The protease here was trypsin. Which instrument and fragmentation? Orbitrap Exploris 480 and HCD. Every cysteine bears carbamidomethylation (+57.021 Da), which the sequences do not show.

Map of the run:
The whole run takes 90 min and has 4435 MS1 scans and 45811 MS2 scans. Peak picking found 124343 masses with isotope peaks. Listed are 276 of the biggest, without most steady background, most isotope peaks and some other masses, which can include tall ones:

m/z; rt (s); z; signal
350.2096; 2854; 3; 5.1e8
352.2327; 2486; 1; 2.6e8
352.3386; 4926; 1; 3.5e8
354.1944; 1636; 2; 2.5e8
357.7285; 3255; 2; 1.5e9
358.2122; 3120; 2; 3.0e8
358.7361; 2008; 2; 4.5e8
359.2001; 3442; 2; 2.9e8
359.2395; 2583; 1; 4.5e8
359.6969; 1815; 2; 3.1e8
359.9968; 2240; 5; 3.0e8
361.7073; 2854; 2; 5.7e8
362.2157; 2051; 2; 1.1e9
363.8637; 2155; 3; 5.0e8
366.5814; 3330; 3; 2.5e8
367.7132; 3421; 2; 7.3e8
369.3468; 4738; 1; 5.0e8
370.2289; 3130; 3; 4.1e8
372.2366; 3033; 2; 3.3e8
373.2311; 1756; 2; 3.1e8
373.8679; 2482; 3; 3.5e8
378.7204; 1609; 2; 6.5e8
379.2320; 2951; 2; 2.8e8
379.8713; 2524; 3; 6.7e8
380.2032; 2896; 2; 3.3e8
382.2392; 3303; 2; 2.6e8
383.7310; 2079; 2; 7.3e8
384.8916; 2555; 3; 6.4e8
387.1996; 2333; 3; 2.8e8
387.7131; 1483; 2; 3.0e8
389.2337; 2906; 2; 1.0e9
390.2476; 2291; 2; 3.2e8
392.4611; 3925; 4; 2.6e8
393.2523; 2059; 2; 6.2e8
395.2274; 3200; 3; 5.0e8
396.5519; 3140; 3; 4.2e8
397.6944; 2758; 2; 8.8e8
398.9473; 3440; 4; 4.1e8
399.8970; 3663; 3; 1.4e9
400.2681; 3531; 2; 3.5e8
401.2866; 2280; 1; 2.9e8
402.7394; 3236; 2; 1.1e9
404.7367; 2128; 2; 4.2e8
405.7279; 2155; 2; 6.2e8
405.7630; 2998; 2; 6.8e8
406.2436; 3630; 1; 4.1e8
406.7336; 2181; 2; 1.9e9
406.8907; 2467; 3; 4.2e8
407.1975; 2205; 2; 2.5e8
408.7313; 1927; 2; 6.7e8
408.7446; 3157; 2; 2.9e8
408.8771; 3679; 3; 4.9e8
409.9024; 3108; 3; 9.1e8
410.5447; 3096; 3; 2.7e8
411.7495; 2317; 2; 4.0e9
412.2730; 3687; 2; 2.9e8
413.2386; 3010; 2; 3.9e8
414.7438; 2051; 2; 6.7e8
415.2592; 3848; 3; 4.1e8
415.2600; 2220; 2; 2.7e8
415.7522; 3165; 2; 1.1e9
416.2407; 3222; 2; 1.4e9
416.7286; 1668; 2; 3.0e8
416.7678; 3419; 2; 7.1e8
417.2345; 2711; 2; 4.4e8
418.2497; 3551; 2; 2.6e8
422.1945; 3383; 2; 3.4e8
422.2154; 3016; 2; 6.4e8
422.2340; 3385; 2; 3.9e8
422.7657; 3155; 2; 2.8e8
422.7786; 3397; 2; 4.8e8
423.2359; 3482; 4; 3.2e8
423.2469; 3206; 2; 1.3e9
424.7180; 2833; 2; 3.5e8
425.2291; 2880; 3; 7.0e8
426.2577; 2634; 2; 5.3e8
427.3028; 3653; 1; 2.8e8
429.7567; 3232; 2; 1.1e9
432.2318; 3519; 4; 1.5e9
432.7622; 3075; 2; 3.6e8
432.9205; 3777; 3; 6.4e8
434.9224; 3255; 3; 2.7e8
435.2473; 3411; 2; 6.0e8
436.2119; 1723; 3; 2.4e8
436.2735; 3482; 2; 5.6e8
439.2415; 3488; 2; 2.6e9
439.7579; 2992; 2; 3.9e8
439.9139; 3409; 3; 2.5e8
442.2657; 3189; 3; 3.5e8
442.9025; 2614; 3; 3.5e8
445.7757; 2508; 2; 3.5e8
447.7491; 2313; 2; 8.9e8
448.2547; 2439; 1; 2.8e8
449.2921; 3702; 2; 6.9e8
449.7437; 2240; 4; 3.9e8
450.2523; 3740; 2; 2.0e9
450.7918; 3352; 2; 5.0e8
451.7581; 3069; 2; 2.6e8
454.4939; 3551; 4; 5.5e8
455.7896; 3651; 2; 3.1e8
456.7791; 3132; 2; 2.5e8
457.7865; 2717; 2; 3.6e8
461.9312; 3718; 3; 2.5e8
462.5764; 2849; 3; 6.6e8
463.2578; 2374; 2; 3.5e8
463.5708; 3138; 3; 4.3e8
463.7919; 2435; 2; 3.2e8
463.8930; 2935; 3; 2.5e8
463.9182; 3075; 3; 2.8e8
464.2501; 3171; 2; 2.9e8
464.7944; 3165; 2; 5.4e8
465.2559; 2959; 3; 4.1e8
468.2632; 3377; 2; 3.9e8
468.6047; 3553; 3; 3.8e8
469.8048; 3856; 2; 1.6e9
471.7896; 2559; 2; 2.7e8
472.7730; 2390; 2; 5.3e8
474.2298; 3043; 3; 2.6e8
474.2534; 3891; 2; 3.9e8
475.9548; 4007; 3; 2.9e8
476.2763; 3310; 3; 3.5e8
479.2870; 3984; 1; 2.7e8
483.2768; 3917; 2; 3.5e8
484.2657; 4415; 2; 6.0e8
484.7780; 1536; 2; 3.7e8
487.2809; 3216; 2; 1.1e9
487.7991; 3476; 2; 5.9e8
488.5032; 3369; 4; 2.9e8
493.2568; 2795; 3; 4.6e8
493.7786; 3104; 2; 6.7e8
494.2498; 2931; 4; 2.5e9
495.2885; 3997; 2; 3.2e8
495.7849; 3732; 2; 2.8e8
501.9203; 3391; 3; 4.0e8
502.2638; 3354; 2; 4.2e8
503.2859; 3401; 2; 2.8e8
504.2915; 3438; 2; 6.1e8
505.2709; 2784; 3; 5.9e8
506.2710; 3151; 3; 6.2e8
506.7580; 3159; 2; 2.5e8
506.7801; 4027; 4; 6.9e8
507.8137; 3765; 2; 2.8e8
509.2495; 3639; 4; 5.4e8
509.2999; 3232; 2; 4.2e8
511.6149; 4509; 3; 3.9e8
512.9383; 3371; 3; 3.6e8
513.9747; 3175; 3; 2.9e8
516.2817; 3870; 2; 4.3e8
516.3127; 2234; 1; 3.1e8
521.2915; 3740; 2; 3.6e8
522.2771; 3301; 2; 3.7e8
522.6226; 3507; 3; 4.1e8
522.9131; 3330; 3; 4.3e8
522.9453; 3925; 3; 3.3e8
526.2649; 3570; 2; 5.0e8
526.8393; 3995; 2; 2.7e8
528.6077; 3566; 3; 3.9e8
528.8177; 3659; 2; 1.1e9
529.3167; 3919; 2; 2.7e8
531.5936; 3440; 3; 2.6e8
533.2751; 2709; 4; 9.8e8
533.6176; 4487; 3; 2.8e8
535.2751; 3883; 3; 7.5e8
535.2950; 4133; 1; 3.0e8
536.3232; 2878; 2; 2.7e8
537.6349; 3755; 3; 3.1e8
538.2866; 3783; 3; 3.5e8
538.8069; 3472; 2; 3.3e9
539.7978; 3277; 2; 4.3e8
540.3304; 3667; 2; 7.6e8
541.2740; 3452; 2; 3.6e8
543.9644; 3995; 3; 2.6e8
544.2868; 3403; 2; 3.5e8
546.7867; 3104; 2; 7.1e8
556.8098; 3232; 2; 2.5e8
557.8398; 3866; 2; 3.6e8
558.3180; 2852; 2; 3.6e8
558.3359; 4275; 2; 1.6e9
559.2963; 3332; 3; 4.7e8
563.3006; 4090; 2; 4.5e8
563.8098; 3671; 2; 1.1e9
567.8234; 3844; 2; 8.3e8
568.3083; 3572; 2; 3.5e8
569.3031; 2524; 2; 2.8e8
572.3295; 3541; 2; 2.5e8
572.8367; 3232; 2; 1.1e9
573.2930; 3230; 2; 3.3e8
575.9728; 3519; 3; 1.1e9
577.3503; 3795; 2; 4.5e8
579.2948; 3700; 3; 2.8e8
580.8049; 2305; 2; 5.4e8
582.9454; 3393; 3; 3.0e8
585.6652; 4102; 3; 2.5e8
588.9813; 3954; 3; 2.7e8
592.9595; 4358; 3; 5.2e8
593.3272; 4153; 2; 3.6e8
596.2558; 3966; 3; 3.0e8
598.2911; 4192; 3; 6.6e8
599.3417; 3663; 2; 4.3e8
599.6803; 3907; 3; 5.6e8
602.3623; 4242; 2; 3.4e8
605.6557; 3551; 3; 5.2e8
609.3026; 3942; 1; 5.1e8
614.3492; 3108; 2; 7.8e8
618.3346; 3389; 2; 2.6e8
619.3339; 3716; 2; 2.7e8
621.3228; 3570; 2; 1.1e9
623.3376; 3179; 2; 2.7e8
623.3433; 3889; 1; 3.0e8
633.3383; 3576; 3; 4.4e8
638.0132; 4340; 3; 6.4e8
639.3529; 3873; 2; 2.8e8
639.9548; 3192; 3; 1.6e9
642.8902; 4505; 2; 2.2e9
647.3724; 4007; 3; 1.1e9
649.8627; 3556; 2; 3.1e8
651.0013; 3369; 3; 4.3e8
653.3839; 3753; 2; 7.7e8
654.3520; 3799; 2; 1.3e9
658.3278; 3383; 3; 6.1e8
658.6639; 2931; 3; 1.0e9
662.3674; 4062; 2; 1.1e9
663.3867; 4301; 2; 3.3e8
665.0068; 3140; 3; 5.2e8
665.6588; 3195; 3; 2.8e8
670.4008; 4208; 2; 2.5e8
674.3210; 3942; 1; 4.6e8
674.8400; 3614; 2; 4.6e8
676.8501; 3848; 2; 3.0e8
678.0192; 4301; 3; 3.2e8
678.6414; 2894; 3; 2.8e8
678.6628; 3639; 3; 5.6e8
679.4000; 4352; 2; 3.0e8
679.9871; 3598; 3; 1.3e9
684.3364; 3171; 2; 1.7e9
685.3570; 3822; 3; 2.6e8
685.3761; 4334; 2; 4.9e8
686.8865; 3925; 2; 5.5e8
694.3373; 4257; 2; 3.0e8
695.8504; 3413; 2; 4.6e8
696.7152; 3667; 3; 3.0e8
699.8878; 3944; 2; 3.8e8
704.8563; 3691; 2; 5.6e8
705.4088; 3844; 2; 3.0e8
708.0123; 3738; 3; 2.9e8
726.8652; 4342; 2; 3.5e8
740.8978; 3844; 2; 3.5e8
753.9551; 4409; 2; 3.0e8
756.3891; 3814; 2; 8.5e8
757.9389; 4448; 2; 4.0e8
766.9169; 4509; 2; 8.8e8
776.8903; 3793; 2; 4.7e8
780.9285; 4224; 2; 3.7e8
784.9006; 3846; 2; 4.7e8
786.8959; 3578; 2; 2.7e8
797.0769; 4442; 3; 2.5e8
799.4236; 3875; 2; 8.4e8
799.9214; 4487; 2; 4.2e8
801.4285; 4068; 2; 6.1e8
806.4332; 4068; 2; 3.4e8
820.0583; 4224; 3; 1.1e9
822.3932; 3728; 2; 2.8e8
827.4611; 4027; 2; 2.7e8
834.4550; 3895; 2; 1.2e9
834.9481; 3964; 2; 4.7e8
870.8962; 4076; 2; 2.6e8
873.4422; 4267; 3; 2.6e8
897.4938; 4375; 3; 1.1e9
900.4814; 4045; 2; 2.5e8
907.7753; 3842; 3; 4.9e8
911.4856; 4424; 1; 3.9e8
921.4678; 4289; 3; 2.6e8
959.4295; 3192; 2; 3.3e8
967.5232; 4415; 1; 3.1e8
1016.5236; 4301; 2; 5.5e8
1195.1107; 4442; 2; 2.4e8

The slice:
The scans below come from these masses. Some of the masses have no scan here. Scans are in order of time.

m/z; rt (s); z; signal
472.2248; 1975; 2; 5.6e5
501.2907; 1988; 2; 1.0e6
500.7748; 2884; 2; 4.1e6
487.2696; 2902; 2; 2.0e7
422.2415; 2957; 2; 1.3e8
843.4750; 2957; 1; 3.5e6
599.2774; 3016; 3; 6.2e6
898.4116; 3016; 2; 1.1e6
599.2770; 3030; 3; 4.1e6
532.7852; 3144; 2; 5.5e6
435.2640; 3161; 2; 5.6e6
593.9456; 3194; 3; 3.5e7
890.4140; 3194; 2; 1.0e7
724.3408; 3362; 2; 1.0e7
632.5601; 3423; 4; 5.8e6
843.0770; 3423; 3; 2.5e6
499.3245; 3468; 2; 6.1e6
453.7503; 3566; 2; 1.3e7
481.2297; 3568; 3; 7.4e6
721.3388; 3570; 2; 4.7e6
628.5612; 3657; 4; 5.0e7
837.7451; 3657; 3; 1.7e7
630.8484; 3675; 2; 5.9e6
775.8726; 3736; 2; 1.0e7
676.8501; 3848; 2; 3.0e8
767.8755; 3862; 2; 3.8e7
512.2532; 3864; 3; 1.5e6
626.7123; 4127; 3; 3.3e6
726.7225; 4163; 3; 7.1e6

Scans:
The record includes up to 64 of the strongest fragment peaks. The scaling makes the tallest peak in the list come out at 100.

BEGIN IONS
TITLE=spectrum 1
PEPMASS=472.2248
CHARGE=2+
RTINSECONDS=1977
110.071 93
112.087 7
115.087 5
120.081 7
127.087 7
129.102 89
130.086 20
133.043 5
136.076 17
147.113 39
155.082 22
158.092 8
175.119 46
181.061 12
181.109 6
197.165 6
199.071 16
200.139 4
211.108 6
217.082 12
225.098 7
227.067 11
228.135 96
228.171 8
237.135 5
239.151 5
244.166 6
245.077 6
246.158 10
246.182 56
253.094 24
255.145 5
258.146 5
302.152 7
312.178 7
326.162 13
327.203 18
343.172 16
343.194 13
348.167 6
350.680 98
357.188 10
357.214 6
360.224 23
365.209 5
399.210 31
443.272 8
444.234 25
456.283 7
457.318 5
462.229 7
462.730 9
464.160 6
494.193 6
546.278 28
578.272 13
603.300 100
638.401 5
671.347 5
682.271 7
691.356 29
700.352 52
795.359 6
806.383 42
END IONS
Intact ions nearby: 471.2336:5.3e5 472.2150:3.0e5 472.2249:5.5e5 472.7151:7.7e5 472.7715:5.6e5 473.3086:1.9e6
Ranked matches:
1) HDISCVGR: 98%
Marked peaks: 110.07 immonium H, 112.09 immonium R-NH3, 133.04 immonium C(cam), 158.09 y1-NH3, 175.12 y1, 225.10 a2, 253.09 b2, 348.17 b3-H2O, 578.27 y5, 691.36 y6, 806.38 y7

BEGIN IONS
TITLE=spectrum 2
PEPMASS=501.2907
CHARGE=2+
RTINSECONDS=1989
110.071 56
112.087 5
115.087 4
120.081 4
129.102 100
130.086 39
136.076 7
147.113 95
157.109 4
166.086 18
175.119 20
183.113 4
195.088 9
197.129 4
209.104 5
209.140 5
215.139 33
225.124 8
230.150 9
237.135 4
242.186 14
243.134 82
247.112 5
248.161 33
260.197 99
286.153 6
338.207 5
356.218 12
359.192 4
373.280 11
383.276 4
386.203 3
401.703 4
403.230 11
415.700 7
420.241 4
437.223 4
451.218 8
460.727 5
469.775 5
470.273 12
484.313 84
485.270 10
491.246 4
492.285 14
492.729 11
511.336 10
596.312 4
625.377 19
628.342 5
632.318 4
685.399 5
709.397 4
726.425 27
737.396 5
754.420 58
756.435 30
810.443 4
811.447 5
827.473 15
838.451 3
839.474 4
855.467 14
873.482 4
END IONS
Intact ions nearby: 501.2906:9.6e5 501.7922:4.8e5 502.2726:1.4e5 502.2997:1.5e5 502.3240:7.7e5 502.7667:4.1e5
Ranked matches:
1) RLLQGGETK: 99%
Marked peaks: 112.09 immonium R-NH3, 129.10 y1-H2O, 130.09 y1-NH3, 147.11 y1, 209.10 y4-NH3^2, 230.15 y2-H2O, 248.16 y2, 359.19 y3-H2O, 383.28 b3, 491.25 y5, 492.29 p-H2O^2, 511.34 b4, 625.38 b6, 726.43 a7, 737.40 b7-NH3, 754.42 b7, 827.47 a8, 855.47 b8

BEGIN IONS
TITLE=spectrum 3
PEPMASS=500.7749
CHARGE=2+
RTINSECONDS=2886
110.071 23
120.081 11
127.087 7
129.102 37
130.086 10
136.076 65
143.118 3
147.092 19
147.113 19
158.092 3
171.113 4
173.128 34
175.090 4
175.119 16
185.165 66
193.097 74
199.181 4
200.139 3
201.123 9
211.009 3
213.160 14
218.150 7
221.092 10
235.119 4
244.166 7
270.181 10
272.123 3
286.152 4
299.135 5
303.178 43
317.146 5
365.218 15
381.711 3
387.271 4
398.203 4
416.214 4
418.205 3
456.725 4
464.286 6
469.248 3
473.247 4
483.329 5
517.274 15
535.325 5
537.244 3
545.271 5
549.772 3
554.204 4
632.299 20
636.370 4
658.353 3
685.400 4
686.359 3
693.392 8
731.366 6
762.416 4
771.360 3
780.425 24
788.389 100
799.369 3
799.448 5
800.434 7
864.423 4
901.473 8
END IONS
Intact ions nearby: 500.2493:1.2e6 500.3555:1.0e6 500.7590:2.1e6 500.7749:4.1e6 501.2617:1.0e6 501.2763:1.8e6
Ranked matches:
1) VIGVDVDQR: 99%
Marked peaks: 158.09 y1-NH3, 175.12 y1, 185.17 a2, 213.16 b2, 270.18 b3, 272.12 GVD internal, 286.15 y2-NH3, 303.18 y2, 418.21 y3, 517.27 y4, 632.30 y5, 731.37 y6, 771.36 y7-NH3, 788.39 y7, 901.47 y8
Looks chimeric with: GYSGTAVFAK, charge 2, m/z 500.76; its peaks: 147.11 y1, 218.15 y2, 221.09 b2, 365.22 y3, 464.29 y4, 535.33 y5, 636.37 y6, 693.39 y7, 780.43 y8

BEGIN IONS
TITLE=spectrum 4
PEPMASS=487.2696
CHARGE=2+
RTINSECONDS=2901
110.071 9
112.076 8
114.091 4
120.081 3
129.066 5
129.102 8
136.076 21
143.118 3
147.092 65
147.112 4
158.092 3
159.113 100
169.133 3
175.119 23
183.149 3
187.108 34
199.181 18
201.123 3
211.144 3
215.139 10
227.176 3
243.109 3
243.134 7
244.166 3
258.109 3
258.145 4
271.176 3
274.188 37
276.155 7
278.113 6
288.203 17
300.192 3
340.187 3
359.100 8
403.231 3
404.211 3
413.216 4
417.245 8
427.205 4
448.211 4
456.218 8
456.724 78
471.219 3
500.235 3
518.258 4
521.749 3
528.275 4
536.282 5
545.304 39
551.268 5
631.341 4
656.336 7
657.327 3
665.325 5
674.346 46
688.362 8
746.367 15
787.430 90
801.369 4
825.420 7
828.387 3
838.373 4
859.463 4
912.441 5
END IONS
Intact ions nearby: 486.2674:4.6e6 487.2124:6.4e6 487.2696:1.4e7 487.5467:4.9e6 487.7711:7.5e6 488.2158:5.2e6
Ranked matches:
1) SVLEQEIR: 99%
Marked peaks: 158.09 y1-NH3, 159.11 a2, 175.12 y1, 187.11 b2, 215.14 LE-CO internal, 243.13 LE internal, 258.11 EQ internal, 271.18 y2-NH3, 288.20 y2, 300.19 b3, 417.25 y3, 500.24 LEQE internal, 528.28 y4-NH3, 545.30 y4, 656.34 y5-H2O, 674.35 y5, 787.43 y6

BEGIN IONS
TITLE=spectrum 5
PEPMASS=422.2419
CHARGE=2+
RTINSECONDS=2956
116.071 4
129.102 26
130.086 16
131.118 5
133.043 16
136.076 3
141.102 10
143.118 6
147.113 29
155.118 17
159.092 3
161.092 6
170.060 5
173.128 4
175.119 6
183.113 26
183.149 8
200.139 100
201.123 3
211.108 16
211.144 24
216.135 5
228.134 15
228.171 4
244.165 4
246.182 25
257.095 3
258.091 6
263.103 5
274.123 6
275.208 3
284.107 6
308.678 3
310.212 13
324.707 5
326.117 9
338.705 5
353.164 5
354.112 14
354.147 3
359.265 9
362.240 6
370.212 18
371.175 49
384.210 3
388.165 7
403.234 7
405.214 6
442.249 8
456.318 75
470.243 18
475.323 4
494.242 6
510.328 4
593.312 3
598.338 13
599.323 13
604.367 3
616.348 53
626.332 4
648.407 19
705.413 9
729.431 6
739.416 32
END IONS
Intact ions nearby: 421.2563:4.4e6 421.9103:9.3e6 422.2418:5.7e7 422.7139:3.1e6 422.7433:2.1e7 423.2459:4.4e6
Ranked matches:
1) NLCPLVK: 99%
Marked peaks: 129.10 y1-H2O, 130.09 y1-NH3, 133.04 immonium C(cam), 147.11 y1, 183.15 PL-CO internal, 200.14 a2, 211.11 b2-NH3, 211.14 PL internal, 228.13 b2, 228.17 y2-H2O, 246.18 y2, 258.09 CP internal, 274.12 LC internal, 308.68 y5^2, 310.21 PLV internal, 359.27 y3, 371.18 LCP internal, 388.17 b3, 456.32 y4, 470.24 CPLV internal, 599.32 y5-NH3, 616.35 y5, 729.43 y6

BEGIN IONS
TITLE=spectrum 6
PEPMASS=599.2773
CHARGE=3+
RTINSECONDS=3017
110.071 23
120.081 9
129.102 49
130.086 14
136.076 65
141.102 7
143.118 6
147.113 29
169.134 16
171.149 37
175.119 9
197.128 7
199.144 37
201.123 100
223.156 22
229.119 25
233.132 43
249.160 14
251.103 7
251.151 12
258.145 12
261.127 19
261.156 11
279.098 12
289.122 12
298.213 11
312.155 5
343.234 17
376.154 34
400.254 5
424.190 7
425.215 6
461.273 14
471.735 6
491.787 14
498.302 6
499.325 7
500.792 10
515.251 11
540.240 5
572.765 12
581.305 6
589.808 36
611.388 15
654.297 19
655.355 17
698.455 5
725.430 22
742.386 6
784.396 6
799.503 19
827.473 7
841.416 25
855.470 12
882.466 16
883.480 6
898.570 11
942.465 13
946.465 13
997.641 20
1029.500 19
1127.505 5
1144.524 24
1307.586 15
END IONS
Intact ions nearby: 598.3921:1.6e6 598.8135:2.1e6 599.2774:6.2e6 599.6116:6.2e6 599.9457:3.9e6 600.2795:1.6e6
Ranked matches:
1) DIM(ox)IYDSTGEGHSLNK: 99%
Marked peaks: 110.07 immonium H, 129.10 y1-H2O, 130.09 y1-NH3, 136.08 immonium Y, 147.11 y1, 201.12 a2, 229.12 b2, 233.13 IM(ox)-CO internal, 251.10 YD-CO internal, 261.13 IM(ox) internal, 261.16 y2, 279.10 YD internal, 312.16 b3-CH4SO, 376.15 b3, 424.19 M(ox)IY internal, 461.27 y4, 471.74 y9^2, 515.25 y10^2, 572.77 y11^2, 581.31 y5-NH3, 654.30 y12^2, 655.36 y6, 784.40 y7, 841.42 y8, 942.47 y9, 1029.50 y10, 1127.51 y11-NH3, 1144.52 y11, 1307.59 y12

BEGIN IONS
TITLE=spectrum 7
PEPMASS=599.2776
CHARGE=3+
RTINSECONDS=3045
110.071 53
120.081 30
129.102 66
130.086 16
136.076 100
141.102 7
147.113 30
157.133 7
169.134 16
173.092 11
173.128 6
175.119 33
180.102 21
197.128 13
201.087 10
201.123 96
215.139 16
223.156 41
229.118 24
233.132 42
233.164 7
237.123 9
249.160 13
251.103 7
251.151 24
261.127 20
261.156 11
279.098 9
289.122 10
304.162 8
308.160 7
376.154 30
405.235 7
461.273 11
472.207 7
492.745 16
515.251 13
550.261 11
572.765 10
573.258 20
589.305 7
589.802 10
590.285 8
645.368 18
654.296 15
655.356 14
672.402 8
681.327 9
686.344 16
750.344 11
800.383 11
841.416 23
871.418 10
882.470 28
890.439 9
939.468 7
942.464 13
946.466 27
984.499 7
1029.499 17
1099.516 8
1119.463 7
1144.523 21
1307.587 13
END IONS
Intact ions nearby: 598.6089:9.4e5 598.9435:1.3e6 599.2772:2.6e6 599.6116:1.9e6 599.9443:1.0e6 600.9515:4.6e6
Same precursor as scan 6 and at about the same time. The peaks in common include that scan's y8, y9, y10, y10^2, y11, y11^2, y12 and y12^2.
Ranked matches:
1) DIM(ox)IYDSTGEGHSLNK: 99%
Marked peaks: 110.07 immonium H, 129.10 y1-H2O, 130.09 y1-NH3, 136.08 immonium Y, 147.11 y1, 201.12 a2, 229.12 b2, 233.13 IM(ox)-CO internal, 251.10 YD-CO internal, 261.13 IM(ox) internal, 261.16 y2, 279.10 YD internal, 376.15 b3, 461.27 y4, 515.25 y10^2, 572.77 y11^2, 654.30 y12^2, 655.36 y6, 841.42 y8, 942.46 y9, 1029.50 y10, 1144.52 y11, 1307.59 y12

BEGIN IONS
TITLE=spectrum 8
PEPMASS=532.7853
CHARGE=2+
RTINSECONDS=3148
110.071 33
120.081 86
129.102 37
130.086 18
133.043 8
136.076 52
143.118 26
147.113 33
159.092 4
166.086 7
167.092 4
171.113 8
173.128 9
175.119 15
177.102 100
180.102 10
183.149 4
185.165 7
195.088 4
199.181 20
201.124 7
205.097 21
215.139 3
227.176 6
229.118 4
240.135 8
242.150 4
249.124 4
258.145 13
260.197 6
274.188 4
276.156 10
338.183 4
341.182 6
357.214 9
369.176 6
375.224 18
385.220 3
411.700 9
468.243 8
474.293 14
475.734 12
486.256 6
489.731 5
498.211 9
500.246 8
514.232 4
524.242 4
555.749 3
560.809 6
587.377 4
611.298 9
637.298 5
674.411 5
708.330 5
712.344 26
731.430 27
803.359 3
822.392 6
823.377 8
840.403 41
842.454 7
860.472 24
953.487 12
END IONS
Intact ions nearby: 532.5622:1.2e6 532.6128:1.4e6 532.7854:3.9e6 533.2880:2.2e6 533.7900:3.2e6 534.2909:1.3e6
Ranked matches:
1) GFEGSIVVEK: 99%
Marked peaks: 120.08 immonium F, 129.10 y1-H2O, 130.09 y1-NH3, 147.11 y1, 173.13 SI-CO internal, 177.10 a2, 201.12 SI internal, 205.10 b2, 229.12 VE internal, 258.15 y2-H2O, 276.16 y2, 357.21 y3-H2O, 375.22 y3, 474.29 y4, 587.38 y5, 674.41 y6, 731.43 y7, 860.47 y8

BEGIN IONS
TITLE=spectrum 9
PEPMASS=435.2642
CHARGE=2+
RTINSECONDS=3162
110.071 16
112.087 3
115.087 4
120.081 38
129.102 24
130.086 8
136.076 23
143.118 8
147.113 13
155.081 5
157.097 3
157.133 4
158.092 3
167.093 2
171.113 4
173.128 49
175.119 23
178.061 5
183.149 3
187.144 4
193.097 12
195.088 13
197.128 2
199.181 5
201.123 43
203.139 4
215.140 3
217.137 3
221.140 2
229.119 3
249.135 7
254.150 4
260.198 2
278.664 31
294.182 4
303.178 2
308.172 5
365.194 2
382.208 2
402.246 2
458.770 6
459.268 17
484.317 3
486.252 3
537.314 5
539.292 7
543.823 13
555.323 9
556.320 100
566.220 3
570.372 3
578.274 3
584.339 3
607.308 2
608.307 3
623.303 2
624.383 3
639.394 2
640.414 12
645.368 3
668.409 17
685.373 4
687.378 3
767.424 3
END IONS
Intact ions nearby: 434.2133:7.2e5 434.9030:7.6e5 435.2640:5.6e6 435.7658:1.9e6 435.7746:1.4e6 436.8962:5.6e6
Ranked matches:
1) SLLPGVQR: 99%
Marked peaks: 112.09 immonium R-NH3, 129.10 GV-CO internal, 155.08 PG internal, 157.10 GV internal, 158.09 y1-NH3, 173.13 a2, 175.12 y1, 201.12 b2, 254.15 PGV internal, 278.66 y5^2, 303.18 y2, 382.21 PGVQ internal, 402.25 y3, 459.27 y4, 539.29 y5-NH3, 556.32 y5

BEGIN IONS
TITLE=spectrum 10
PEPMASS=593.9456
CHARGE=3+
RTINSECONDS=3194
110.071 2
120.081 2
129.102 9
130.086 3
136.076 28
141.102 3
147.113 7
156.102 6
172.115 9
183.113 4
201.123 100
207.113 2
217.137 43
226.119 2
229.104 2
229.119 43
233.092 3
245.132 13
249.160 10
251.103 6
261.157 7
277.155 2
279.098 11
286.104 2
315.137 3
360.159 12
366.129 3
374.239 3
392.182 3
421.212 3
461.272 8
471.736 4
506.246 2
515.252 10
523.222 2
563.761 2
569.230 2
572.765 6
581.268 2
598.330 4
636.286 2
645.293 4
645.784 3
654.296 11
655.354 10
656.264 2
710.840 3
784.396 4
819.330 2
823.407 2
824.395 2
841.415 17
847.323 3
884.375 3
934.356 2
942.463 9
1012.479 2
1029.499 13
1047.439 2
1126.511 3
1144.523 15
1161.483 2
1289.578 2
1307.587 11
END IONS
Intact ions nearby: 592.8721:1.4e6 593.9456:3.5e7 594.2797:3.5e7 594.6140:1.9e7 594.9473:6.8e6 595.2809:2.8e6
Relative to scan 6, this peptide measures about 16.00 Da lighter. The peaks in common include scan 6's y9, y9^2, y10, y10^2, y11, y11^2, y12 and y12^2. Shifted by that mass: scan 6's b3 to 360.16.
Ranked matches:
1) DIMIYDSTGEGHSLNK: 99%
Marked peaks: 110.07 immonium H, 129.10 y1-H2O, 130.09 y1-NH3, 136.08 immonium Y, 147.11 y1, 201.12 a2, 217.14 IM-CO internal, 229.12 b2, 245.13 IM internal, 249.16 IY-CO internal, 251.10 YD-CO internal, 261.16 y2, 277.16 IY internal, 279.10 YD internal, 360.16 b3, 366.13 YDS internal, 374.24 y3, 392.18 IYD internal, 421.21 y8^2, 461.27 y4, 471.74 y9^2, 506.25 y10-H2O^2, 515.25 y10^2, 523.22 MIYD internal, 563.76 y11-H2O^2, 572.77 y11^2, 598.33 y5, 645.29 y12-H2O^2, 645.78 y12-NH3^2, 654.30 y12^2, 655.35 y6, 710.84 y13^2, 784.40 y7, 823.41 y8-H2O, 824.40 y8-NH3, 841.42 y8, 942.46 y9, 1012.48 y10-NH3, 1029.50 y10, 1126.51 y11-H2O, 1144.52 y11, 1289.58 y12-H2O, 1307.59 y12

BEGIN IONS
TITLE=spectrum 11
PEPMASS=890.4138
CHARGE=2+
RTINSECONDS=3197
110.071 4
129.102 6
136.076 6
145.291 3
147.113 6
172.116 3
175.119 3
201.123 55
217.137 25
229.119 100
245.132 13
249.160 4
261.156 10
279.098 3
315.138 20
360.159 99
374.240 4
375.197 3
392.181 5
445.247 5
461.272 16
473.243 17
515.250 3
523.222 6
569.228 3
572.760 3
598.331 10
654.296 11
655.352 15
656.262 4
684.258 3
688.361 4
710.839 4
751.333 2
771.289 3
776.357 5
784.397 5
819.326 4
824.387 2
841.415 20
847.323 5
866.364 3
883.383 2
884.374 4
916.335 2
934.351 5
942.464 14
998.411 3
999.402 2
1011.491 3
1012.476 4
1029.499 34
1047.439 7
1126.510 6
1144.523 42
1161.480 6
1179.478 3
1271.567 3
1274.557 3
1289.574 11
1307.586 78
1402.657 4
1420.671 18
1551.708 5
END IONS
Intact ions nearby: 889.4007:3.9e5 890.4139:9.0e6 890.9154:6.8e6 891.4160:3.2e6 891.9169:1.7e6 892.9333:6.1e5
The same neutral mass as scan 10, in a different charge state and at about the same time. The peaks in common include that scan's y9, y10, y10^2, y11, y11^2, y12, y12^2 and y13^2.
Ranked matches:
1) DIMIYDSTGEGHSLNK: 99%
Marked peaks: 110.07 immonium H, 129.10 y1-H2O, 136.08 immonium Y, 147.11 y1, 201.12 a2, 217.14 IM-CO internal, 229.12 b2, 245.13 IM internal, 261.16 y2, 279.10 YD internal, 360.16 b3, 374.24 y3, 392.18 IYD internal, 445.25 a4, 461.27 y4, 473.24 b4, 515.25 y10^2, 523.22 MIYD internal, 572.76 y11^2, 598.33 y5, 654.30 y12^2, 655.35 y6, 710.84 y13^2, 751.33 b6, 776.36 y14^2, 784.40 y7, 824.39 y8-NH3, 841.42 y8, 942.46 y9, 1011.49 y10-H2O, 1012.48 y10-NH3, 1029.50 y10, 1126.51 y11-H2O, 1144.52 y11, 1289.57 y12-H2O, 1307.59 y12, 1402.66 y13-H2O, 1420.67 y13, 1551.71 y14

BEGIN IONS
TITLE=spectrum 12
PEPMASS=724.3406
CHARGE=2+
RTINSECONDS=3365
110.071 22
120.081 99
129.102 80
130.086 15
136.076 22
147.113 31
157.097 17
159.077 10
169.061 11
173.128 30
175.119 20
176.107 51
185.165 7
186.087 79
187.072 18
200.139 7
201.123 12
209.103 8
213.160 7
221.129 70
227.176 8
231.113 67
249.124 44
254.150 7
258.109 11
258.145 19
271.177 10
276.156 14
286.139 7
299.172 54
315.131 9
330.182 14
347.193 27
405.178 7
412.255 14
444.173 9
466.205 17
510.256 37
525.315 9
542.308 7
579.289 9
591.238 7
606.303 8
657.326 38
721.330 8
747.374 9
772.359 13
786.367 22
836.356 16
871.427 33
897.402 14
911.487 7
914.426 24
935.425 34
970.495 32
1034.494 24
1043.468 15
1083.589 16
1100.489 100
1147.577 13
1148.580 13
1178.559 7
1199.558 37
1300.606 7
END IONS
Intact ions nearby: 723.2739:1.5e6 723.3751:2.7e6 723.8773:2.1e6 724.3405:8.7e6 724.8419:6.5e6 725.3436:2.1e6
Ranked matches:
1) FTVGEQEFYAEK: 99%
Marked peaks: 120.08 immonium F, 129.10 y1-H2O, 130.09 y1-NH3, 136.08 immonium Y, 147.11 y1, 157.10 VG internal, 159.08 GE-CO internal, 169.06 GE-H2O internal, 173.13 TV-CO internal, 187.07 GE internal, 201.12 TV internal, 221.13 a2, 231.11 b2-H2O, 249.12 b2, 258.11 EQ internal, 258.15 y2-H2O, 276.16 y2, 286.14 VGE internal, 315.13 GEQ internal, 330.18 b3-H2O, 347.19 y3, 405.18 QEF internal, 444.17 GEQE internal, 510.26 y4, 657.33 y5, 786.37 y6, 897.40 y7-NH3, 914.43 y7, 1043.47 y8, 1100.49 y9, 1199.56 y10, 1300.61 y11

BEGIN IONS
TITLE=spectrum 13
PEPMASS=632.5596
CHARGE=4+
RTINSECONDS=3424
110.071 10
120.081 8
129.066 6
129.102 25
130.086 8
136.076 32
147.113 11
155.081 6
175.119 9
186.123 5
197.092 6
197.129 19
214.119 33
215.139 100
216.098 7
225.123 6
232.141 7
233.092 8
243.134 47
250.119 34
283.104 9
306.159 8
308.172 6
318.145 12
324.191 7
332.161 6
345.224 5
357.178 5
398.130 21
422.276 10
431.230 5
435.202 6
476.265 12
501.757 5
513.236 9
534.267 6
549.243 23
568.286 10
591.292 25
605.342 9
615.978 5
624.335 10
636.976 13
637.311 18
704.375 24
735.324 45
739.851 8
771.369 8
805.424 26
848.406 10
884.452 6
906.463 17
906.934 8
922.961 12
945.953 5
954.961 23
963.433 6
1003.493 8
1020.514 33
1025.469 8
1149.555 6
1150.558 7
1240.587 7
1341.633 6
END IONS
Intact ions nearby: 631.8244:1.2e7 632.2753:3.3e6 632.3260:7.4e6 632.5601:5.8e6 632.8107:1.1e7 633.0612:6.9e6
Ranked matches:
1) EIVNYPGYIHTSGPDLM(ox)SDFKK: 90%
Marked peaks: 110.07 immonium H, 120.08 immonium F, 129.10 y1-H2O, 130.09 y1-NH3, 136.08 immonium Y, 147.11 y1, 215.14 a2, 225.12 b2-H2O, 243.13 b2, 318.15 YPG internal, 324.19 b3-H2O, 422.28 y3, 431.23 PGYI internal, 568.29 PGYIH internal, 624.34 y5, 636.98 y17^3, 637.31 y17^3 M+1, 739.85 y13^2, 771.37 y6, 884.45 y7, 922.96 y17-CH4SO^2, 945.95 y17-H2O^2, 954.96 y17^2, 1240.59 y11, 1341.63 y12
Looks chimeric with: LENTTIDMLGR, charge 2, m/z 631.82; its peaks: 175.12 y1, 232.14 y2, 345.22 y3, 357.18 b3, 476.27 y4, 591.29 y5, 704.38 y6, 805.42 y7, 1020.51 y9, 1149.56 y10

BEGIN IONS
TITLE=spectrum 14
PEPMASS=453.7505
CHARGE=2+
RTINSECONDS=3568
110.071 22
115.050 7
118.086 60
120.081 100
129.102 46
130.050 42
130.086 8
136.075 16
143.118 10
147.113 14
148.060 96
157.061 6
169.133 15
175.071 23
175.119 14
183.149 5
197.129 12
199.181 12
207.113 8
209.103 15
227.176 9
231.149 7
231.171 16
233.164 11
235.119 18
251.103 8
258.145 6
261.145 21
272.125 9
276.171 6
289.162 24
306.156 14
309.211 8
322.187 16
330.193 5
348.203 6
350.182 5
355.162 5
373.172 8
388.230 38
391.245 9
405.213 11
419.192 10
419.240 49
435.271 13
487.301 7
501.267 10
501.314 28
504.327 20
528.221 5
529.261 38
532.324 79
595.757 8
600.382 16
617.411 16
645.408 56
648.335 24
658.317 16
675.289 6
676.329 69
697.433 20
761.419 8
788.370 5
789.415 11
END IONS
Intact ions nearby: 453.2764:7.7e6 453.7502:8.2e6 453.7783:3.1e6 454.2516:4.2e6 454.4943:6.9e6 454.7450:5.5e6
Ranked matches:
1) KEDGVFIV: 98%
Marked peaks: 118.09 y1, 120.08 immonium F, 231.17 y2, 258.15 b2, 272.13 DGV internal, 355.16 b3-H2O, 373.17 b3, 419.19 DGVF internal, 501.27 a5, 529.26 b5, 648.34 a6, 658.32 b6-H2O, 676.33 b6, 761.42 a7, 789.42 b7

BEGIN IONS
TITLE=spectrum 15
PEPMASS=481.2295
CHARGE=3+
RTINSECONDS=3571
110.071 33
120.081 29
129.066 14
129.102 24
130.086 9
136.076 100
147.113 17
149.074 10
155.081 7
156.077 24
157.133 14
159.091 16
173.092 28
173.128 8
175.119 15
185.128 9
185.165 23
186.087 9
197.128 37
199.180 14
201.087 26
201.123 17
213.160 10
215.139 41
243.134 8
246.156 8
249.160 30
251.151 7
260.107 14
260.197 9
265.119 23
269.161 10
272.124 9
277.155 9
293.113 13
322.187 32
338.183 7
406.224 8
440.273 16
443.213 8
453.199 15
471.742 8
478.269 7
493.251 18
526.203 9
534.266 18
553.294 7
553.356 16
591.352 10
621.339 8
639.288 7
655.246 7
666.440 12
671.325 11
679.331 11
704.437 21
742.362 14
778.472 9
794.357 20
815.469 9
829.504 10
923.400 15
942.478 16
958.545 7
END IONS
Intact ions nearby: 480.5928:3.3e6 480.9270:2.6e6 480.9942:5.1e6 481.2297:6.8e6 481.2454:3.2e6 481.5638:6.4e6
Ranked matches:
1) EILYEDWSHIH: 99%
Marked peaks: 110.07 immonium H, 136.08 immonium Y, 156.08 y1, 159.09 immonium W, 215.14 a2, 243.13 b2, 251.15 y2-H2O, 269.16 y2, 338.18 SHI internal, 406.22 y3, 453.20 y7-H2O^2, 493.25 y4, 526.20 DWSH internal, 679.33 y5, 794.36 y6, 923.40 y7

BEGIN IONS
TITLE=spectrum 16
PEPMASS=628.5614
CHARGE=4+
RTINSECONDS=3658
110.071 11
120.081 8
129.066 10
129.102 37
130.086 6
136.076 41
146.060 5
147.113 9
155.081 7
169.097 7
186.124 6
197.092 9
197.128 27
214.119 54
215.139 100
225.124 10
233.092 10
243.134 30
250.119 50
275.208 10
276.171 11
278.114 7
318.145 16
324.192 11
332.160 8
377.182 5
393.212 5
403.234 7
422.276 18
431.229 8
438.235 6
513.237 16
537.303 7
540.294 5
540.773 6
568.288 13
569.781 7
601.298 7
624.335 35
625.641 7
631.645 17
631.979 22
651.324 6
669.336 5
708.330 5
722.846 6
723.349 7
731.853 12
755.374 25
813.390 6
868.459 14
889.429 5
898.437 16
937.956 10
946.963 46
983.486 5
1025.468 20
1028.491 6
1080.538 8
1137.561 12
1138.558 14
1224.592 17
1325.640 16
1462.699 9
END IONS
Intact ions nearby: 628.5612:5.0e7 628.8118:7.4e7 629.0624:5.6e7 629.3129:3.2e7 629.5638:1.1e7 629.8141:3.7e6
Against scan 13, the neutral mass is about 15.99 Da lighter. Recurring here: that scan's b2, y1, y3 and y5. Shifted by that mass, divided by the ion's charge: that scan's y6 to 755.37, y7 to 868.46, y11 to 1224.59, y12 to 1325.64, y13^2 to 731.85.
Ranked matches:
1) EIVNYPGYIHTSGPDLMSDFKK: 99%
Marked peaks: 110.07 immonium H, 120.08 immonium F, 129.10 y1-H2O, 130.09 y1-NH3, 136.08 immonium Y, 147.11 y1, 155.08 PG internal, 186.12 VN-CO internal, 214.12 VN internal, 215.14 a2, 225.12 b2-H2O, 243.13 b2, 250.12 NY-CO internal, 275.21 y2, 276.17 FK internal, 278.11 NY internal, 318.15 YPG internal, 324.19 b3-H2O, 377.18 VNY internal, 422.28 y3, 431.23 PGYI internal, 438.24 b4-H2O, 537.30 y4, 540.77 y9^2, 568.29 PGYIH internal, 601.30 b5-H2O, 624.34 y5, 631.65 y17^3, 631.98 y17^3 M+1, 669.34 PGYIHT internal, 722.85 y13-H2O^2, 723.35 y13-H2O^2 M+1, 731.85 y13^2, 755.37 y6, 813.39 b15-H2O^2, 868.46 y7, 889.43 y16-H2O^2, 898.44 y16^2, 937.96 y17-H2O^2, 946.96 y17^2, 983.49 y8, 1028.49 y18^2, 1080.54 y9, 1137.56 y10, 1138.56 y10 M+1, 1224.59 y11, 1325.64 y12, 1462.70 y13

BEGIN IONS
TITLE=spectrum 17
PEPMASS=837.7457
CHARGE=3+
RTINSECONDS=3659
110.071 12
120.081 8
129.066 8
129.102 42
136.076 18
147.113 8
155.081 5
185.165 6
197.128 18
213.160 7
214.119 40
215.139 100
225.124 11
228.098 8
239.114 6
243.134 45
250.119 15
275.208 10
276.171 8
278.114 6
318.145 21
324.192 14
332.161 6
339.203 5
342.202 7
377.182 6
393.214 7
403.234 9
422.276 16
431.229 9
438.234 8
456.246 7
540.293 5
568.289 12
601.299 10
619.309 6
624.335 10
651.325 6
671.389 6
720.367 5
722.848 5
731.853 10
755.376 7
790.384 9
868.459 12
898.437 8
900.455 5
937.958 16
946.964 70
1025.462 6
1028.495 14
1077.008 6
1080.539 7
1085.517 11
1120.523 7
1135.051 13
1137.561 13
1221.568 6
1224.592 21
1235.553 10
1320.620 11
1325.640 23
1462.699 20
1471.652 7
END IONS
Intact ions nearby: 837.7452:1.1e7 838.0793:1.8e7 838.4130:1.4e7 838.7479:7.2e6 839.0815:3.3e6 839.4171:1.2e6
The same neutral mass as scan 16, at another charge and at about the same time. Shared peaks include scan 16's y10, y11, y12, y13, y13^2, y16^2, y17^2 and y18^2.
Ranked matches:
1) EIVNYPGYIHTSGPDLMSDFKK: 99%
Marked peaks: 110.07 immonium H, 120.08 immonium F, 129.10 y1-H2O, 136.08 immonium Y, 147.11 y1, 155.08 PG internal, 185.17 IV-CO internal, 213.16 IV internal, 214.12 VN internal, 215.14 a2, 225.12 b2-H2O, 239.11 HT internal, 243.13 b2, 250.12 NY-CO internal, 275.21 y2, 276.17 FK internal, 278.11 NY internal, 318.15 YPG internal, 324.19 b3-H2O, 342.20 b3, 377.18 VNY internal, 422.28 y3, 431.23 PGYI internal, 438.23 b4-H2O, 456.25 b4, 568.29 PGYIH internal, 601.30 b5-H2O, 619.31 b5, 624.34 y5, 722.85 y13-H2O^2, 731.85 y13^2, 755.38 y6, 868.46 y7, 898.44 y16^2, 937.96 y17-H2O^2, 946.96 y17^2, 1028.50 y18^2, 1077.01 y19-NH3^2, 1080.54 y9, 1085.52 y19^2, 1135.05 y20^2, 1137.56 y10, 1224.59 y11, 1325.64 y12, 1462.70 y13

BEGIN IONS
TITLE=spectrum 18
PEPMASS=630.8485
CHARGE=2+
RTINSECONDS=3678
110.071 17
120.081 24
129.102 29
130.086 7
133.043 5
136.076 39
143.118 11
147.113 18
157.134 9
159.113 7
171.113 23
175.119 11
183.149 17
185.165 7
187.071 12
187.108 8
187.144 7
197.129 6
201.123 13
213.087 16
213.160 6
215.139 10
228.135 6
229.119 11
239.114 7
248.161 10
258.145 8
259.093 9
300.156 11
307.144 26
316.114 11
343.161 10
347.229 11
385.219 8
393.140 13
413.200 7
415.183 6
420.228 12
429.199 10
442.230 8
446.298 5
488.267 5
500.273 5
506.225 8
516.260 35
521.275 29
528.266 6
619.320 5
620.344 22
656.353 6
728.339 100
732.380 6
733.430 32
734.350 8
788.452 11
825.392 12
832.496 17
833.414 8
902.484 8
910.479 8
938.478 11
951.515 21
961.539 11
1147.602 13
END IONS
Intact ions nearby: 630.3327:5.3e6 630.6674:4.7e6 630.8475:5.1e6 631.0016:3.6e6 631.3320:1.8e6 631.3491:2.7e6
Ranked matches:
1) LGEEVLVTLCK: 99%
Marked peaks: 129.10 y1-H2O, 130.09 y1-NH3, 133.04 immonium C(cam), 143.12 a2, 147.11 y1, 171.11 b2, 300.16 b3, 307.14 y2, 316.11 GEE internal, 415.18 GEEV internal, 420.23 y3, 429.20 b4, 500.27 a5, 521.28 y4, 528.27 b5, 620.34 y5, 733.43 y6, 832.50 y7, 961.54 y8, 1147.60 y10

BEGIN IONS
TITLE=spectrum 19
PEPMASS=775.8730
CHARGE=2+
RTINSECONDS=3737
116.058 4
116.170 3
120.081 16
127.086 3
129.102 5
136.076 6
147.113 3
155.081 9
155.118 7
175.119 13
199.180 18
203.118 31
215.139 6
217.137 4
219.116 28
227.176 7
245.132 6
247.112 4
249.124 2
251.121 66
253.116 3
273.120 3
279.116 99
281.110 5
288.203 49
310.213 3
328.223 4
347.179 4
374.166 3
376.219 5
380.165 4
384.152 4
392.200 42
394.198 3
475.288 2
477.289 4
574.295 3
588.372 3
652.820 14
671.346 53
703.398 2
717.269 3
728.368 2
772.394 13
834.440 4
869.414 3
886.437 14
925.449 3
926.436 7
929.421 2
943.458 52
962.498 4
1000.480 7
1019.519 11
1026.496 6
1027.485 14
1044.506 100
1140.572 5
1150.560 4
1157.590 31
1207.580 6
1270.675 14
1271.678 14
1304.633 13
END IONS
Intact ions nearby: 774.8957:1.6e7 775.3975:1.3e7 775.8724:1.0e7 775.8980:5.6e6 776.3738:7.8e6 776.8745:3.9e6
Ranked matches:
1) M(ox)VPGMGGAMDLVTGAK: 90%
Marked peaks: 129.10 y1-H2O, 147.11 y1, 219.12 a2, 247.11 b2, 376.22 y4, 475.29 y5, 588.37 y6, 652.82 y14^2, 703.40 y7, 834.44 y8, 962.50 y10, 1019.52 y11, 1150.56 y12, 1207.58 y13, 1304.63 y14
Looks chimeric with: FMLITGNTPGNDLR, charge 2, m/z 774.90; its peaks: 175.12 y1, 279.12 b2, 288.20 y2, 392.20 b3, 574.30 y5, 671.35 y6, 772.39 y7, 886.44 y8, 943.46 y9, 1044.51 y10, 1157.59 y11, 1270.68 y12

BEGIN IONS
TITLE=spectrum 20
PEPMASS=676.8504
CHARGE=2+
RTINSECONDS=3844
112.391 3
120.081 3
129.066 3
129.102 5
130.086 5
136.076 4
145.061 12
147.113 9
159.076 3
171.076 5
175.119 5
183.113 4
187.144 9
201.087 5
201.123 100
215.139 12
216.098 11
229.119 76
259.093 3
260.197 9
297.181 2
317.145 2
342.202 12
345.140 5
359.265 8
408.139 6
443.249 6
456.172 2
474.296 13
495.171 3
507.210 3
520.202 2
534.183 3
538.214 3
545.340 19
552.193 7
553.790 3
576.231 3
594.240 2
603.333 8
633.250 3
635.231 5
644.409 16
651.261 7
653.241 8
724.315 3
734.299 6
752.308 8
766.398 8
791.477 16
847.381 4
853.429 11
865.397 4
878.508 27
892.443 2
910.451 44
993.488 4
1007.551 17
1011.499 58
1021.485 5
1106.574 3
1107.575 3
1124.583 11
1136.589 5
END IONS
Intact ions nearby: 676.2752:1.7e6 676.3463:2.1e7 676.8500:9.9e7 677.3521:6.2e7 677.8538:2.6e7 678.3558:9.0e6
Ranked matches:
1) DLLTGSYEDVIK: 99%
Marked peaks: 129.10 y1-H2O, 130.09 y1-NH3, 136.08 immonium Y, 145.06 GS internal, 147.11 y1, 159.08 TG internal, 187.14 LT-CO internal, 201.12 a2, 215.14 LT internal, 229.12 b2, 260.20 y2, 342.20 b3, 359.27 y3, 408.14 YED internal, 443.25 b4, 474.30 y4, 495.17 SYED internal, 507.21 YEDV internal, 553.79 y10-H2O^2, 603.33 y5, 766.40 y6, 853.43 y7, 892.44 y8-H2O, 910.45 y8, 993.49 y9-H2O, 1011.50 y9, 1106.57 y10-H2O, 1107.58 y10-H2O M+1, 1124.58 y10

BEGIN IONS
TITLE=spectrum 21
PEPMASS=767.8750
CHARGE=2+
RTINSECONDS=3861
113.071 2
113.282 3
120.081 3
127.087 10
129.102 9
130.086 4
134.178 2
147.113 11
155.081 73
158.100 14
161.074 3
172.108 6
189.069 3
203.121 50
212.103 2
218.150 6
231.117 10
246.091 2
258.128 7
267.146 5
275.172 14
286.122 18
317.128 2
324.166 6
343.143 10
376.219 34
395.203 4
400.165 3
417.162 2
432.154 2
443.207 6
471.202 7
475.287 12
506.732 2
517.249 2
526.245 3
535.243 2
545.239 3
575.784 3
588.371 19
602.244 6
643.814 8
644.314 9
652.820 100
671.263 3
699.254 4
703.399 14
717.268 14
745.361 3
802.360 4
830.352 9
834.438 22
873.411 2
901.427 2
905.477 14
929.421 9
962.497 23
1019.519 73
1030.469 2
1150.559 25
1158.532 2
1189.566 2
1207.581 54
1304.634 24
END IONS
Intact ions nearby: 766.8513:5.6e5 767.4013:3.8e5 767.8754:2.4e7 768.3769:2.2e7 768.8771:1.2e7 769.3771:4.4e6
Relative to scan 19, the neutral mass is about 16.00 Da lighter. The peaks in common include scan 19's y7, y8, y10, y11, y12, y13, y14 and y14^2. Shifted by that mass: that scan's b2 to 231.12.
Ranked matches:
1) MVPGMGGAMDLVTGAK: 99%
Marked peaks: 127.09 PG-CO internal, 129.10 y1-H2O, 130.09 y1-NH3, 147.11 y1, 155.08 PG internal, 161.07 GM-CO internal, 189.07 GM internal, 203.12 a2, 218.15 y2, 231.12 b2, 246.09 GMG internal, 275.17 y3, 286.12 PGM internal, 317.13 MGGA internal, 343.14 PGMG internal, 376.22 y4, 400.17 PGMGG internal, 471.20 PGMGGA internal, 475.29 y5, 575.78 y12^2, 588.37 y6, 643.81 y14-H2O^2, 644.31 y14-NH3^2, 652.82 y14^2, 703.40 y7, 834.44 y8, 905.48 y9, 962.50 y10, 1019.52 y11, 1150.56 y12, 1189.57 y13-H2O, 1207.58 y13, 1304.63 y14

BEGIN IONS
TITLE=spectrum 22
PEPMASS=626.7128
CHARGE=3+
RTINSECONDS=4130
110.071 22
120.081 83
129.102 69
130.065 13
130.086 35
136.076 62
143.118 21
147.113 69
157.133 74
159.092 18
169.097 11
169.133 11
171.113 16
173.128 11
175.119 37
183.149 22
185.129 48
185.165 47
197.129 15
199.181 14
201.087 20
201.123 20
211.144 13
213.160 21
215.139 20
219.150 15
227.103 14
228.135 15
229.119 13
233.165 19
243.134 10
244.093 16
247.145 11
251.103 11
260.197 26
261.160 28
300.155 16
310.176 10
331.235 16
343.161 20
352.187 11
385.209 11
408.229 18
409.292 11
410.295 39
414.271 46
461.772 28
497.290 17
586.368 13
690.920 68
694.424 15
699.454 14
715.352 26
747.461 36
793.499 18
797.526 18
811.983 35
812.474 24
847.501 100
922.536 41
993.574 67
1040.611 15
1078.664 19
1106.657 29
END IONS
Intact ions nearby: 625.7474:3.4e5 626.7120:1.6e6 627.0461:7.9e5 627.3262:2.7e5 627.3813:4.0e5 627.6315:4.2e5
Ranked matches:
1) ALAELPSREVLLAQVLR: 90%
Marked peaks: 157.13 a2, 175.12 y1, 185.13 b2, 385.21 b4, 586.37 y5, 690.92 y12^2, 699.45 y6, 747.46 y13^2, 811.98 y14^2, 847.50 y15^2

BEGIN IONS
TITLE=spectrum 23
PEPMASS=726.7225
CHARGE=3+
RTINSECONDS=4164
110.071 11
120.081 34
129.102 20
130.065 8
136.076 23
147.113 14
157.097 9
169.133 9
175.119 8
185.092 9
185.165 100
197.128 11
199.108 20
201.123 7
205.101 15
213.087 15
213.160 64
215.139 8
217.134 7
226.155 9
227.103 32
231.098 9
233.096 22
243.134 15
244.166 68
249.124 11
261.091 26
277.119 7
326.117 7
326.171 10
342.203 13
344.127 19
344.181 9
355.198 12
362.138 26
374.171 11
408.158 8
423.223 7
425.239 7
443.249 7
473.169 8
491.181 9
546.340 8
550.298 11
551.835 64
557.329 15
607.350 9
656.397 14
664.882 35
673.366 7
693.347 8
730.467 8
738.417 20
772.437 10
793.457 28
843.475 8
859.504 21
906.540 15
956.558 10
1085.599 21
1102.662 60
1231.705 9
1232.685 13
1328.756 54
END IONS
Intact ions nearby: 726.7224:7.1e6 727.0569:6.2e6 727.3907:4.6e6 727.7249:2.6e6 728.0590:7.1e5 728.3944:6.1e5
Ranked matches:
1) VLETMEFPEPVIHVAIEPK: 99%
Marked peaks: 110.07 immonium H, 120.08 immonium F, 129.10 y1-H2O, 147.11 y1, 169.13 PV-CO internal, 185.17 a2, 197.13 PV internal, 199.11 PE-CO internal, 205.10 TM-CO internal, 213.09 ET-H2O internal, 213.16 b2, 215.14 LE-CO internal, 226.16 y2-H2O, 227.10 PE internal, 231.10 ET internal, 233.10 TM internal, 243.13 LE internal, 244.17 y2, 249.12 EF-CO internal, 261.09 ME internal, 277.12 EF internal, 326.17 EPV internal, 342.20 b3, 344.13 ETM-H2O internal, 344.18 LET internal, 355.20 y3-H2O, 362.14 ETM internal, 374.17 EFP internal, 408.16 MEF internal, 423.22 PEPV internal, 425.24 b4-H2O, 443.25 b4, 491.18 ETME internal, 546.34 PVIHV internal, 551.84 y10^2, 557.33 y5, 607.35 y11-H2O^2, 656.40 y6, 664.88 y12^2, 673.37 PEPVIH internal, 738.42 y13^2, 793.46 y7, 906.54 y8, 1102.66 y10, 1231.71 y11, 1328.76 y12

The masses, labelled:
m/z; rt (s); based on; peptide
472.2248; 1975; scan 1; HDISCVGR
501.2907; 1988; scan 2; RLLQGGETK
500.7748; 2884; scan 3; VIGVDVDQR
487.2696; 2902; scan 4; SVLEQEIR
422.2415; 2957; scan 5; NLCPLVK
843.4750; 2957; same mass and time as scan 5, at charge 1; NLCPLVK
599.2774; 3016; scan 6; DIM(ox)IYDSTGEGHSLNK
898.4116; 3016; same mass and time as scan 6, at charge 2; DIM(ox)IYDSTGEGHSLNK
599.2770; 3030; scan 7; DIM(ox)IYDSTGEGHSLNK
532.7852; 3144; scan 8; GFEGSIVVEK
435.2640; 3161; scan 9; SLLPGVQR
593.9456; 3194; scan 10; DIMIYDSTGEGHSLNK
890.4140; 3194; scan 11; DIMIYDSTGEGHSLNK
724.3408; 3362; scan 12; FTVGEQEFYAEK
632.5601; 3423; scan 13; EIVNYPGYIHTSGPDLM(ox)SDFKK
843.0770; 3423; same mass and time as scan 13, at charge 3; EIVNYPGYIHTSGPDLM(ox)SDFKK
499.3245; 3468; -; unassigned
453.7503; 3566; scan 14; KEDGVFIV
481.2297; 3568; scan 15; EILYEDWSHIH
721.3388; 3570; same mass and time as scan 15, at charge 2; EILYEDWSHIH
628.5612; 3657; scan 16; EIVNYPGYIHTSGPDLMSDFKK
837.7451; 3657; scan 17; EIVNYPGYIHTSGPDLMSDFKK
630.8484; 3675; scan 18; LGEEVLVTLCK
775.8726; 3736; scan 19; M(ox)VPGMGGAMDLVTGAK
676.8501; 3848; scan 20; DLLTGSYEDVIK
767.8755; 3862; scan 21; MVPGMGGAMDLVTGAK
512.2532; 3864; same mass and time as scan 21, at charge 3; MVPGMGGAMDLVTGAK
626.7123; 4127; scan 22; ALAELPSREVLLAQVLR
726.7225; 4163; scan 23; VLETMEFPEPVIHVAIEPK